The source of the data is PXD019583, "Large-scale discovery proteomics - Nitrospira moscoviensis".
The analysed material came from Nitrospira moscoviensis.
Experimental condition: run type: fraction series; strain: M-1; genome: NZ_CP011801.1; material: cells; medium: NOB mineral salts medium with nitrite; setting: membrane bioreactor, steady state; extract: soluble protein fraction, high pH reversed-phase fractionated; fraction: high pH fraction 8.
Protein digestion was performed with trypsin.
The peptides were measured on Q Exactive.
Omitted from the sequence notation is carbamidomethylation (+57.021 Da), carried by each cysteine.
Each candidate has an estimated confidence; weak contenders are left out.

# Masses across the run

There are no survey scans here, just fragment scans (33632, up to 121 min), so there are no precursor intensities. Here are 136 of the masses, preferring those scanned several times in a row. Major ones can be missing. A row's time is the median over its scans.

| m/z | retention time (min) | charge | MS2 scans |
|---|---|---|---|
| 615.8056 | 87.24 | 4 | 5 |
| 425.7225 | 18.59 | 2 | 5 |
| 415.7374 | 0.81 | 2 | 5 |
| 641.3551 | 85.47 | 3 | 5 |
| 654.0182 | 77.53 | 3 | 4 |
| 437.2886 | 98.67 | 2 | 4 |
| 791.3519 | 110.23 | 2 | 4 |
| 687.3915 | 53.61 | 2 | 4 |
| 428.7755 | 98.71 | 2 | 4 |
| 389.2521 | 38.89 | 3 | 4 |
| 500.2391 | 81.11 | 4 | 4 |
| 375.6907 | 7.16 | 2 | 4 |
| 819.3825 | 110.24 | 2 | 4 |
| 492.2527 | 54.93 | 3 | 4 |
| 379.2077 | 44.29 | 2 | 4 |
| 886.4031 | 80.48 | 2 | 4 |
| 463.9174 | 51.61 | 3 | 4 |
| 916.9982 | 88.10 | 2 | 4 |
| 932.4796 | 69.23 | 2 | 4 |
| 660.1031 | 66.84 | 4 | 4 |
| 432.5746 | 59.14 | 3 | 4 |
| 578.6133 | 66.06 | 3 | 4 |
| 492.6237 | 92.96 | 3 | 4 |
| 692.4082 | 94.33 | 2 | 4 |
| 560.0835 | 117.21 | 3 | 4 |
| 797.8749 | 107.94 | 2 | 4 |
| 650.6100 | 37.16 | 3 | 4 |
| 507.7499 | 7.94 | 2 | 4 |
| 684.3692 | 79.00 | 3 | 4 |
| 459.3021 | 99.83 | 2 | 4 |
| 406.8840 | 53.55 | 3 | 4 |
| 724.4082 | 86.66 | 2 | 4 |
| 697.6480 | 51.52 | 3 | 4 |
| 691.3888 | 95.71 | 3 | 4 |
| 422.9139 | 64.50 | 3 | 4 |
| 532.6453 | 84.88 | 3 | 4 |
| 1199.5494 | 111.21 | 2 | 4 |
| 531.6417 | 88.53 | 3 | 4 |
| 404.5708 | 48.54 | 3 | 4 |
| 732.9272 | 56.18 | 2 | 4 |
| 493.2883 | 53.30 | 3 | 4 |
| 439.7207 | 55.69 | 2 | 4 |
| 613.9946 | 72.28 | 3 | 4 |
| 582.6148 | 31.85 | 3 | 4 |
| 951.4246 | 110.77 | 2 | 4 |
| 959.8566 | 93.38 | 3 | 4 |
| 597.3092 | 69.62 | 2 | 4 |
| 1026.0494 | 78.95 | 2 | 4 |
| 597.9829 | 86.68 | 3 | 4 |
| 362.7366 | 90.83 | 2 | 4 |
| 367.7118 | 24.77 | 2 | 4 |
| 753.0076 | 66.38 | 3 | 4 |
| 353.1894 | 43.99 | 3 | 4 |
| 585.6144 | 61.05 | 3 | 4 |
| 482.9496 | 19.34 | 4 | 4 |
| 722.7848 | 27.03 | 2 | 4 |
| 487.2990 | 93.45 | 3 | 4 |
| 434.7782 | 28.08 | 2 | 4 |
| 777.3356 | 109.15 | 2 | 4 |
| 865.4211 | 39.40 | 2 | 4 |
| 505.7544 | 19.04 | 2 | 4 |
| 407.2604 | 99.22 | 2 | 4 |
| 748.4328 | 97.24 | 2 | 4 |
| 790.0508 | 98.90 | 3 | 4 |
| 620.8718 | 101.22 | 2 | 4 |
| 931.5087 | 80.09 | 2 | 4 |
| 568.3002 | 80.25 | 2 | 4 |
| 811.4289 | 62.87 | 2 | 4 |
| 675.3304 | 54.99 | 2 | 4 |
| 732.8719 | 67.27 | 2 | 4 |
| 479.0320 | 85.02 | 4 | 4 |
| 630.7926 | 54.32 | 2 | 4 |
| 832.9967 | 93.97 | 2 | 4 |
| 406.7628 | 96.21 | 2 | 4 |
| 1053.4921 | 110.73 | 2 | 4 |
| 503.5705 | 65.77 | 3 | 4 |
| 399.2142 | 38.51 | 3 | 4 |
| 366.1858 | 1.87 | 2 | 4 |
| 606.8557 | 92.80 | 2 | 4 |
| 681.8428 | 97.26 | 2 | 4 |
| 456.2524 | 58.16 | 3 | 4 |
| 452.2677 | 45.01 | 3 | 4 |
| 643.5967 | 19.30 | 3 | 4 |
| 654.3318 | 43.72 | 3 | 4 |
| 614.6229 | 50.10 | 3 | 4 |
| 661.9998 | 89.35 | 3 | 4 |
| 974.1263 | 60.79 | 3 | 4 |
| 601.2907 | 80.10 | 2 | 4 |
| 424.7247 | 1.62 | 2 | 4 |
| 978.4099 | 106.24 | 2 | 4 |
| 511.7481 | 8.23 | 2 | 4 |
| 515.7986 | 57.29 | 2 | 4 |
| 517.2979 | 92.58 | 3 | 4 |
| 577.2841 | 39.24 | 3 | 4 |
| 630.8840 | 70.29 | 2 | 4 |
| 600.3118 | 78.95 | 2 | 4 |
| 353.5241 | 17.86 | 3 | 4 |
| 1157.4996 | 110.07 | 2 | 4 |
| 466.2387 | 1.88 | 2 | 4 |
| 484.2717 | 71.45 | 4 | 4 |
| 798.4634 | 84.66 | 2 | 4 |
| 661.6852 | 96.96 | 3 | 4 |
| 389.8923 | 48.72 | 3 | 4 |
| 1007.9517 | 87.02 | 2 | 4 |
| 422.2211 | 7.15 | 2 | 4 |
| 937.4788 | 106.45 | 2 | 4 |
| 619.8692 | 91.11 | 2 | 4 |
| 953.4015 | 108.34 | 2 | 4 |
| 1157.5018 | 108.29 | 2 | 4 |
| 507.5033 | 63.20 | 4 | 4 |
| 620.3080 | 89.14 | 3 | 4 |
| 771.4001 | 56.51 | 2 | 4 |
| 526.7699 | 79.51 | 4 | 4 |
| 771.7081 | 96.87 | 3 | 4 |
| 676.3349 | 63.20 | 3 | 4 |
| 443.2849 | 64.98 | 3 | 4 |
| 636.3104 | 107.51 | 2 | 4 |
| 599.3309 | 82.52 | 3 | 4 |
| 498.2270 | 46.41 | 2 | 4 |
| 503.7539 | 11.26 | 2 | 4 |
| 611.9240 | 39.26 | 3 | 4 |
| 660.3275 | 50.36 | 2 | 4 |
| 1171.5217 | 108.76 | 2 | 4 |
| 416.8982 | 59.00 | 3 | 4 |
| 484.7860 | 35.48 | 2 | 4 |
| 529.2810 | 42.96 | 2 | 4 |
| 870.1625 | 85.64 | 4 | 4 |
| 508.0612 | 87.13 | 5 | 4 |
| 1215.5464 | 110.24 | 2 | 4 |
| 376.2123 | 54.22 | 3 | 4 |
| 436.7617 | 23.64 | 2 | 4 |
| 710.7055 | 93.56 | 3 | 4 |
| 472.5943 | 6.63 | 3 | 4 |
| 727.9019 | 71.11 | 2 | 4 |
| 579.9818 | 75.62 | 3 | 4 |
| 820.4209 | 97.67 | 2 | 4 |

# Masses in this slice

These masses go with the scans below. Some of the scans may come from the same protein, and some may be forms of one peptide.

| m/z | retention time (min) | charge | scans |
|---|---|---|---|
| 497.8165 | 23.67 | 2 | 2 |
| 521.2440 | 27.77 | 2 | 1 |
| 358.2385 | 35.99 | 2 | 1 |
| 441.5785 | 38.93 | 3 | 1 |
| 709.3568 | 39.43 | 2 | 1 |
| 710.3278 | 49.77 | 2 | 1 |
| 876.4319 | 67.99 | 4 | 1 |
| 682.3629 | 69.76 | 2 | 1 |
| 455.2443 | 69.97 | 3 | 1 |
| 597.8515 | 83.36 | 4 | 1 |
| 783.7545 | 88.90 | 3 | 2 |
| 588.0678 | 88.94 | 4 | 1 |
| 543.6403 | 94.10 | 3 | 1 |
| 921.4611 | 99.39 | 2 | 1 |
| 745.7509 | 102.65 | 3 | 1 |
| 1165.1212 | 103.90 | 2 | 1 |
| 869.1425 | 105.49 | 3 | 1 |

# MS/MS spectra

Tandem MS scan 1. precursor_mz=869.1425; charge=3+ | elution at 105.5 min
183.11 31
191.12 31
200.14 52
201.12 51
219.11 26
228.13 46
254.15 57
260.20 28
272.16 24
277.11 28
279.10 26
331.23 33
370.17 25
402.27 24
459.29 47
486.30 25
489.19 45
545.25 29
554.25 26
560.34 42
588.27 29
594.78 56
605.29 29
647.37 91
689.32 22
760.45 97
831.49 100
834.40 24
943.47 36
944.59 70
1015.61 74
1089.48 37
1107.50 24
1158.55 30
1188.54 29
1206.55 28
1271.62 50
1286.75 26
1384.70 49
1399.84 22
Best match: QVYDVTGAGDTVIGTLALALSTGAAIK
Est. probability: 90%
Close rivals: none in contention
Protein: D-beta-D-heptose 7-phosphate kinase, domain I of bifunctional protein HldE (rfaEa, A0A0K2GFG7)
Identified fragments: {"VT-H2O internal": 183.11, "a2": 200.14, "VT internal": 201.12, "b2": 228.13, "y2": 260.20, "y6-NH3 2+": 272.16, "YD internal": 279.10, "y3": 331.23, "y4": 402.27, "y5": 459.29, "b4-NH3": 489.19, "y6": 560.34, "b5-NH3": 588.27, "b5": 605.29, "y7": 647.37, "b6-NH3": 689.32, "y8": 760.45, "y9": 831.49, "b8": 834.40, "y10": 944.59, "y11": 1015.61, "b11-H2O": 1089.48, "b11": 1107.50, "b12-H2O": 1188.54, "b12": 1206.55, "y14": 1286.75, "y15": 1399.84}

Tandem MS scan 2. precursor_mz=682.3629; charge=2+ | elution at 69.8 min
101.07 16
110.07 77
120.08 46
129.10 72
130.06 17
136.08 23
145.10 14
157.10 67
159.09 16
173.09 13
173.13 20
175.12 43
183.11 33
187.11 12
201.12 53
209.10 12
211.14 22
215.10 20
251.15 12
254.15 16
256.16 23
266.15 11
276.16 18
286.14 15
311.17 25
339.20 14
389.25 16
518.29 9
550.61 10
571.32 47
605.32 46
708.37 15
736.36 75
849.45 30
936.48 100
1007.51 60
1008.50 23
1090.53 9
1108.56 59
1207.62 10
Best match: GVVTASLMSEITR
Est. probability: 99%
Close rivals: none in contention
Protein: D-beta-D-heptose 7-phosphate kinase, domain I of bifunctional protein HldE (rfaEa, A0A0K2GFG7)
Identified fragments: {"a2": 129.10, "TA-CO internal": 145.10, "b2": 157.10, "TA internal": 173.09, "VT-CO internal": 173.13, "y1": 175.12, "VT-H2O internal": 183.11, "VT internal": 201.12, "b3": 256.16, "y2": 276.16, "b4-H2O": 339.20, "y3": 389.25, "y4": 518.29, "y5": 605.32, "y6": 736.36, "y7": 849.45, "y8": 936.48, "y9": 1007.51, "y10": 1108.56, "y11": 1207.62}

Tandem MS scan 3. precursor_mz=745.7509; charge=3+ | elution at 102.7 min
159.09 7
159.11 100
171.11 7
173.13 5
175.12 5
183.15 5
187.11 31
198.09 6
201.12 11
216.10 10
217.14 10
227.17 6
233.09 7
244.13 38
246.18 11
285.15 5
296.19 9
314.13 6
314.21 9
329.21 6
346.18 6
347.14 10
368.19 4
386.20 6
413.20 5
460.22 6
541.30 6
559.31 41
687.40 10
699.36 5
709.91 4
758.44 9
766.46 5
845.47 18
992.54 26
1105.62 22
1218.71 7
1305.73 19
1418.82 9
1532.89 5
Best match: SVGLNTMLLSILFSAKPSEVK via the M+1 peak
Est. probability: 98%
Close rivals: none in contention
Protein: DNA translocase FtsK 2 (ftsK, A0A0K2G7I9)
Identified fragments: {"a2": 159.11, "GL internal": 171.11, "LS-CO internal": 173.13, "b2": 187.11, "NT-H2O internal": 198.09, "LS internal": 201.12, "NT internal": 216.10, "LL internal": 227.17, "TM internal": 233.09, "b3": 244.13, "y2": 246.18, "GLN internal": 285.15, "LLS-H2O internal": 296.19, "PSE internal": 314.13, "LLS internal": 314.21, "TML internal": 346.18, "NTM internal": 347.14, "GLNT internal": 386.20, "PSEV internal": 413.20, "LNTM internal": 460.22, "y5-H2O": 541.30, "y5": 559.31, "y6": 687.40, "y13 2+": 709.91, "y7": 758.44, "y14 2+": 766.46, "y8": 845.47, "y9": 992.54, "y10": 1105.62, "y11": 1218.71, "y12": 1305.73, "y13": 1418.82}

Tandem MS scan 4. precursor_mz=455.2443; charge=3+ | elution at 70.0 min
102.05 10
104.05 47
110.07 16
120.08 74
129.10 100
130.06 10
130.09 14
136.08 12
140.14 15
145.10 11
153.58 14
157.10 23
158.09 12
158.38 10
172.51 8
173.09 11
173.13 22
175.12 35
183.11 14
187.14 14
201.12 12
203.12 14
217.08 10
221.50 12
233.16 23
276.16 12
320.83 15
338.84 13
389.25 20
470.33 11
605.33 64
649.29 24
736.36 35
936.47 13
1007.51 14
The same neutral mass as scan 2, at another charge and at about the same time. Shared peaks include scan 2's b2, y1, y2, y3, y5, y6, y8 and y9.
Best match: GVVTASLMSEITR
Est. probability: 99%
Close rivals: none in contention
Protein: D-beta-D-heptose 7-phosphate kinase, domain I of bifunctional protein HldE (rfaEa, A0A0K2GFG7)
Identified fragments: {"imm E": 102.05, "imm M": 104.05, "a2": 129.10, "TA-CO internal": 145.10, "b2": 157.10, "y1-NH3": 158.09, "TA internal": 173.09, "VT-CO internal": 173.13, "y1": 175.12, "VT-H2O internal": 183.11, "VT internal": 201.12, "SE internal": 217.08, "y2": 276.16, "y3": 389.25, "y5": 605.33, "y6": 736.36, "y8": 936.47, "y9": 1007.51}

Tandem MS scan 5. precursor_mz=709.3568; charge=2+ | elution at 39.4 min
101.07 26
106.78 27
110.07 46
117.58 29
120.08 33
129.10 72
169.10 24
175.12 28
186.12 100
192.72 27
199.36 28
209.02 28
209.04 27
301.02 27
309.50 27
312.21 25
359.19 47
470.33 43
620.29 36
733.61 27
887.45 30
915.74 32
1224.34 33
Best match: unknown

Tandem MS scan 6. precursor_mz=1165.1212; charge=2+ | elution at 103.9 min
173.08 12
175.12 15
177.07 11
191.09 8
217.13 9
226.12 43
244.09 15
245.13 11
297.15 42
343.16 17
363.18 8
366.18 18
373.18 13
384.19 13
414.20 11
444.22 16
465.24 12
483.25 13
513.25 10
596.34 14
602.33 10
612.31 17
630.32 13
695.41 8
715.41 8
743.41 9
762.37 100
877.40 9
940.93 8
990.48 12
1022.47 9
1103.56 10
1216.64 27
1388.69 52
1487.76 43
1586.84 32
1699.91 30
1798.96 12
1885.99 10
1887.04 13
Best match: FPQASVLVVGDLILDHYVMGR
Est. probability: 99%
Close rivals: none in contention
Protein: D-beta-D-heptose 7-phosphate kinase, domain I of bifunctional protein HldE (rfaEa, A0A0K2GFG7)
Identified fragments: {"y1": 175.12, "a2": 217.13, "PQ internal": 226.12, "b2": 245.13, "PQA internal": 297.15, "y3": 363.18, "LDH internal": 366.18, "b3": 373.18, "PQAS internal": 384.19, "b4": 444.22, "PQASV internal": 483.25, "b5-H2O": 513.25, "PQASVL internal": 596.34, "a6": 602.33, "b6-H2O": 612.31, "b6": 630.32, "a7": 715.41, "b7": 743.41, "y6": 762.37, "y7": 877.40, "y8": 990.48, "y9": 1103.56, "y10": 1216.64, "y12": 1388.69, "y13": 1487.76, "y14": 1586.84, "y15": 1699.91, "y16": 1798.96, "y17": 1885.99}

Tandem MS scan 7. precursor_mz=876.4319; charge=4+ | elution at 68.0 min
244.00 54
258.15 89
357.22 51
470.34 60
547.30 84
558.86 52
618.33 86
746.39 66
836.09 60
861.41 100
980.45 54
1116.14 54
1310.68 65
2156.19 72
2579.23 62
Best match: GVTVITPNHLEATQAAGVHGDDNQTIDQAGAMIR via the M+2 peak
Est. probability: 55%
Close rivals: none in contention
Protein: D-beta-D-heptose 7-phosphate kinase, domain I of bifunctional protein HldE (rfaEa, A0A0K2GFG7), if the peptide is right
Identified fragments: {"b3": 258.15, "b4": 357.22, "y5": 547.30, "y6": 618.33, "y7": 746.39, "y8": 861.41}

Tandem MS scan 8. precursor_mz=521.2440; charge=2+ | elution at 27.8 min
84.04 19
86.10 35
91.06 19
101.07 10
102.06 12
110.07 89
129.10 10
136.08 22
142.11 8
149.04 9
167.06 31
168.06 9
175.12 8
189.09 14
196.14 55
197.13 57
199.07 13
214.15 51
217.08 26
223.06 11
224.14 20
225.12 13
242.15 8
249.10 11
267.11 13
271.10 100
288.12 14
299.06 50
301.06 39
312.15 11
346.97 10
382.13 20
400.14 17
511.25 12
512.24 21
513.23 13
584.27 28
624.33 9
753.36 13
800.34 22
Best match: QLSEALEHD
Est. probability: 99%
Close rivals: none in contention
Protein: D-beta-D-heptose 7-phosphate kinase, domain I of bifunctional protein HldE (rfaEa, A0A0K2GFG7)
Identified fragments: {"imm E-H2O": 84.04, "imm L/I": 86.10, "a1": 101.07, "imm E": 102.06, "imm H": 110.07, "SE-CO internal": 189.09, "SE-H2O internal": 199.07, "a2": 214.15, "SE internal": 217.08, "b2-H2O": 224.14, "b2-NH3": 225.12, "b2": 242.15, "EH-H2O internal": 249.10, "EH internal": 267.11, "y2": 271.10, "SEA internal": 288.12, "b3-NH3": 312.15, "y3-H2O": 382.13, "y3": 400.14, "b5-H2O": 511.25, "parent-H2O 2+": 512.24, "y4": 513.23, "y5": 584.27, "b6-H2O": 624.33, "y7": 800.34}

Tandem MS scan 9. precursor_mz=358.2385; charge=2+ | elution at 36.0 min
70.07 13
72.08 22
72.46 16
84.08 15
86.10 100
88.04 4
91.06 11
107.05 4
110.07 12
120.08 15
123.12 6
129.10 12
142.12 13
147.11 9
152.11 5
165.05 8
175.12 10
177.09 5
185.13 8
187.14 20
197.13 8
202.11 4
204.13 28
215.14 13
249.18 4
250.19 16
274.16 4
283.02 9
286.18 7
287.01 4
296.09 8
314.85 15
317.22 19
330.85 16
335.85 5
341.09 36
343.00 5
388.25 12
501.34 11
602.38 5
Best match: LTLALGK
Est. probability: 65%
Close rivals: LTIALGK - 35%
Protein: DNA translocase FtsK 2 (ftsK, A0A0K2G7I9)
Identified fragments under the best match: {"imm K-NH3": 84.08, "imm L/I": 86.10, "y1-H2O": 129.10, "y1": 147.11, "LA internal": 185.13, "a2": 187.14, "b2-H2O": 197.13, "y2": 204.13, "b2": 215.14, "TLA internal": 286.18, "y3": 317.22, "y4": 388.25, "y5": 501.34, "y6": 602.38}

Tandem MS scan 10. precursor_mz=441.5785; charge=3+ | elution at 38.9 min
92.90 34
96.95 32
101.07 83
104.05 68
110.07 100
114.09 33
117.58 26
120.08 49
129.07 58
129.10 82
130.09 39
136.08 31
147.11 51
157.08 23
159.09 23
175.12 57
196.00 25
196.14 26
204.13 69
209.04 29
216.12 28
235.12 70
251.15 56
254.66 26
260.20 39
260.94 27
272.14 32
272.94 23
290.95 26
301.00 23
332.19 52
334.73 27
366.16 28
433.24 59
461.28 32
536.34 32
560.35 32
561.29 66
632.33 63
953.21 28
Best match: MPHLLVAGATGAGK
Est. probability: 99%
Close rivals: none in contention
Protein: DNA translocase FtsK 2 (ftsK, A0A0K2G7I9)
Identified fragments: {"imm M": 104.05, "imm H": 110.07, "y1-H2O": 129.10, "y1-NH3": 130.09, "y1": 147.11, "y2": 204.13, "y7-H2O 2+": 272.14, "y4": 332.19, "b3": 366.16, "y5": 433.24, "PHLL internal": 461.28, "PHLLV internal": 560.35, "y7": 561.29, "y8": 632.33}

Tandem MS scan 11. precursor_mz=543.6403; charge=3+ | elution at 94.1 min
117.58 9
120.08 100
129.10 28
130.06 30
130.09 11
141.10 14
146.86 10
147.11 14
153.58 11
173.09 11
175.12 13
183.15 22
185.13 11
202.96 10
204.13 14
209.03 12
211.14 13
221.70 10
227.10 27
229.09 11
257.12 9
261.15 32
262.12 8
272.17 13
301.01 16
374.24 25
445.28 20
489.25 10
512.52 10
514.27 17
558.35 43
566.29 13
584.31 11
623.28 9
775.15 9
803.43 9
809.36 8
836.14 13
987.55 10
Best match: LGGAANVFNNILALGGK
Est. probability: 90%
Close rivals: none in contention
Protein: D-beta-D-heptose 7-phosphate kinase, domain I of bifunctional protein HldE (rfaEa, A0A0K2GFG7)
Identified fragments: {"imm F": 120.08, "y1-H2O": 129.10, "y1-NH3": 130.09, "y1": 147.11, "LA internal": 185.13, "y2": 204.13, "NN internal": 229.09, "AAN internal": 257.12, "y3": 261.15, "FN internal": 262.12, "y4": 374.24, "y5": 445.28, "y6": 558.35, "b7-NH3": 566.29}

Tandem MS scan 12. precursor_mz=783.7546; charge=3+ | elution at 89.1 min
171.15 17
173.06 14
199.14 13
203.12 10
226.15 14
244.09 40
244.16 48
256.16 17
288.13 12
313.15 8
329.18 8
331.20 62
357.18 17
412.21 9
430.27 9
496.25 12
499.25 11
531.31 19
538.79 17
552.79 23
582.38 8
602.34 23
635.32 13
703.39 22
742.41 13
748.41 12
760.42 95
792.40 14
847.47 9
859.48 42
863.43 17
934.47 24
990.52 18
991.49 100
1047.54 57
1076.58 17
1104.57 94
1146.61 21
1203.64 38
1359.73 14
Best match: DGAILANHAAGIVVGMVGTATVSPK
Est. probability: 99%
Close rivals: none in contention
Protein: D-beta-D-heptose 7-phosphate kinase, domain I of bifunctional protein HldE (rfaEa, A0A0K2GFG7)
Identified fragments: {"VV-CO internal": 171.15, "b2": 173.06, "VV internal": 199.14, "y2-H2O": 226.15, "b3": 244.09, "y2": 244.16, "VVG internal": 256.16, "VGM internal": 288.13, "a4": 329.18, "y3": 331.20, "b4": 357.18, "y4": 430.27, "b11 2+": 496.25, "y5": 531.31, "b12 2+": 552.79, "y7": 703.39, "y8-H2O": 742.41, "y8": 760.42, "b8": 792.40, "y9": 859.48, "b9": 863.43, "b10": 934.47, "y10": 990.52, "b11": 991.49, "y11": 1047.54, "a12": 1076.58, "b12": 1104.57, "y12": 1146.61, "b13": 1203.64, "b15": 1359.73}

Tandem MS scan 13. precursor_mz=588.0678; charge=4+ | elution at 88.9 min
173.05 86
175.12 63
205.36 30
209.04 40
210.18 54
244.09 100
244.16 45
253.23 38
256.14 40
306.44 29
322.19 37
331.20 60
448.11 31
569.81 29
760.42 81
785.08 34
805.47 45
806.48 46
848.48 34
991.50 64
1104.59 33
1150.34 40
The same neutral mass as scan 12, at another charge and at about the same time. The peaks in common include that scan's b2, b3, b11, b12, y2, y3 and y8.
Best match: DGAILANHAAGIVVGMVGTATVSPK
Est. probability: 90%
Close rivals: none in contention
Protein: D-beta-D-heptose 7-phosphate kinase, domain I of bifunctional protein HldE (rfaEa, A0A0K2GFG7)
Identified fragments: {"b2": 173.05, "b3": 244.09, "y2": 244.16, "y3": 331.20, "y8": 760.42, "b11": 991.50, "b12": 1104.59}

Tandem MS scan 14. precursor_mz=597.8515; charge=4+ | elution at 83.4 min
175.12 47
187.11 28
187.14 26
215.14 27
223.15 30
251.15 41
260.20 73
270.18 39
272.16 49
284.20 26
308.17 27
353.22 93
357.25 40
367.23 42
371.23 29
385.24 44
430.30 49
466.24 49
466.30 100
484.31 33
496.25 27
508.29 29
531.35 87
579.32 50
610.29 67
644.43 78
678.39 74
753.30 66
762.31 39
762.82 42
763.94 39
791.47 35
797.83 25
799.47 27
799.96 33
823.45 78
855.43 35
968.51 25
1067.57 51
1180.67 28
Best match: ASGIHLVLATQRPSVDVLTGLIK
Est. probability: 99%
Close rivals: none in contention
Protein: DNA translocase FtsK 2 (ftsK, A0A0K2G7I9)
Identified fragments: {"y3 2+": 187.14, "y2": 260.20, "LTG internal": 272.16, "VLA internal": 284.20, "GIH internal": 308.17, "VLTG internal": 371.23, "VLAT internal": 385.24, "y4": 430.30, "b5": 466.24, "y5": 531.35, "b6": 579.32, "y6": 644.43, "b7": 678.39, "y14 2+": 763.94, "b8": 791.47, "y15 2+": 799.47, "y15 2+ iso1": 799.96, "b16 2+": 823.45}

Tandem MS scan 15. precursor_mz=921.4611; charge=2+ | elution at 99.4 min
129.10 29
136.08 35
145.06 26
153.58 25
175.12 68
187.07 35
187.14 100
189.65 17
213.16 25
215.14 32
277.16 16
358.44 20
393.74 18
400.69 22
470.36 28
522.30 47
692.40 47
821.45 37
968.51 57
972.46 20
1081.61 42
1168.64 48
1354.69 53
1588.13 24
Best match: TLSGEGESLFEGIYALR
Est. probability: 99%
Close rivals: none in contention
Protein: Uncharacterized protein (NITMOv2_2923, A0A0K2GEN4)
Identified fragments: {"imm Y": 136.08, "SG internal": 145.06, "y1": 175.12, "GE internal": 187.07, "a2": 187.14, "b2": 215.14, "y4": 522.30, "y6": 692.40, "y7": 821.45, "y8": 968.51, "y9": 1081.61, "y10": 1168.64, "y12": 1354.69}

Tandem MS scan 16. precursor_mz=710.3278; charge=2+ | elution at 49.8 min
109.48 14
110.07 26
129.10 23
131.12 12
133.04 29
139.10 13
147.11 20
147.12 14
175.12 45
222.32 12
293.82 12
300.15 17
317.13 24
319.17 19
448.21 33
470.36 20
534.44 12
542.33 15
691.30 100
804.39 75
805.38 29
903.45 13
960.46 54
Best match: ADLCGVIGADESGR
Est. probability: 99%
Close rivals: none in contention
Protein: D-beta-D-heptose 7-phosphate kinase, domain I of bifunctional protein HldE (rfaEa, A0A0K2GFG7)
Identified fragments: {"imm C(cam)": 133.04, "y1": 175.12, "b3": 300.15, "CGV internal": 317.13, "y3": 319.17, "y4": 448.21, "y7": 691.30, "y8": 804.39, "y9": 903.45, "y10": 960.46}

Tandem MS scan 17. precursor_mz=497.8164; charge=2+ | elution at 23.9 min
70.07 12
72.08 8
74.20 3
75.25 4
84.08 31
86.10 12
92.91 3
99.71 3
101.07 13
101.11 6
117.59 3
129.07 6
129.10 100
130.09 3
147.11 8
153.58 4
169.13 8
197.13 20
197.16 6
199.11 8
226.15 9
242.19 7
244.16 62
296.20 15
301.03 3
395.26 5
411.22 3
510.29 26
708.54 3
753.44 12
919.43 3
Best match: KIPVVVDPK
Est. probability: 90%
Close rivals: none in contention
Protein: D-beta-D-heptose 7-phosphate kinase, domain I of bifunctional protein HldE (rfaEa, A0A0K2GFG7)
Identified fragments: {"imm P": 70.07, "imm V": 72.08, "imm K-NH3": 84.08, "imm L/I": 86.10, "a1": 101.11, "y1-H2O": 129.10, "y1-NH3": 130.09, "y1": 147.11, "y2-H2O": 226.15, "b2": 242.19, "y2": 244.16, "PVV internal": 296.20, "PVVV internal": 395.26, "PVVVD internal": 510.29, "y7": 753.44}

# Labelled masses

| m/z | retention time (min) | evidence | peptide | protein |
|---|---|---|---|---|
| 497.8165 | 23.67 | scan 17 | KIPVVVDPK | rfaEa |
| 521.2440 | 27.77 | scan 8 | QLSEALEHD | rfaEa |
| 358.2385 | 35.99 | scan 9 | LTLALGK (I or L uncertain) | ftsK |
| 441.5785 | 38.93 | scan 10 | MPHLLVAGATGAGK | ftsK |
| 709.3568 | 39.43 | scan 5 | no label | - |
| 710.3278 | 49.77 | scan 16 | ADLCGVIGADESGR | rfaEa |
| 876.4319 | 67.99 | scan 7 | GVTVITPNHLEATQAAGVHGDDNQTIDQAGAMIR via the M+2 peak (uncertain) | rfaEa, if the peptide is right |
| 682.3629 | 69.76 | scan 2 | GVVTASLMSEITR | rfaEa |
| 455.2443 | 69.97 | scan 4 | GVVTASLMSEITR | rfaEa |
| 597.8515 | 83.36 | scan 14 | ASGIHLVLATQRPSVDVLTGLIK | ftsK |
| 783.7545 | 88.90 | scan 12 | DGAILANHAAGIVVGMVGTATVSPK | rfaEa |
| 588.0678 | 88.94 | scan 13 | DGAILANHAAGIVVGMVGTATVSPK | rfaEa |
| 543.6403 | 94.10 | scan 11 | LGGAANVFNNILALGGK | rfaEa |
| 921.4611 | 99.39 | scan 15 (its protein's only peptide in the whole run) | TLSGEGESLFEGIYALR | Uncharacterized protein (A0A0K2GEN4) (rests on one peptide) |
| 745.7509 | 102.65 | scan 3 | SVGLNTMLLSILFSAKPSEVK via the M+1 peak | ftsK |
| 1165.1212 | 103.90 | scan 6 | FPQASVLVVGDLILDHYVMGR | rfaEa |
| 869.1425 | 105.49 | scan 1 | QVYDVTGAGDTVIGTLALALSTGAAIK | rfaEa |

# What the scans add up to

- Scans 1, 2, 4, 6, 8, 11, 12, 13, 16 and 17: 8 peptides of D-beta-D-heptose 7-phosphate kinase, domain I of bifunctional protein HldE (rfaEa, A0A0K2GFG7). These scans cover residues 25-45, 67-97, 175-187, 193-201 and 278-338 of its 338 residues. Scan 7 may belong here too.
- Scans 3, 9, 10 and 14: 4 peptides of DNA translocase FtsK 2 (ftsK, A0A0K2G7I9). These scans cover residues 421-427, 441-475 and 627-649 of its 809 residues.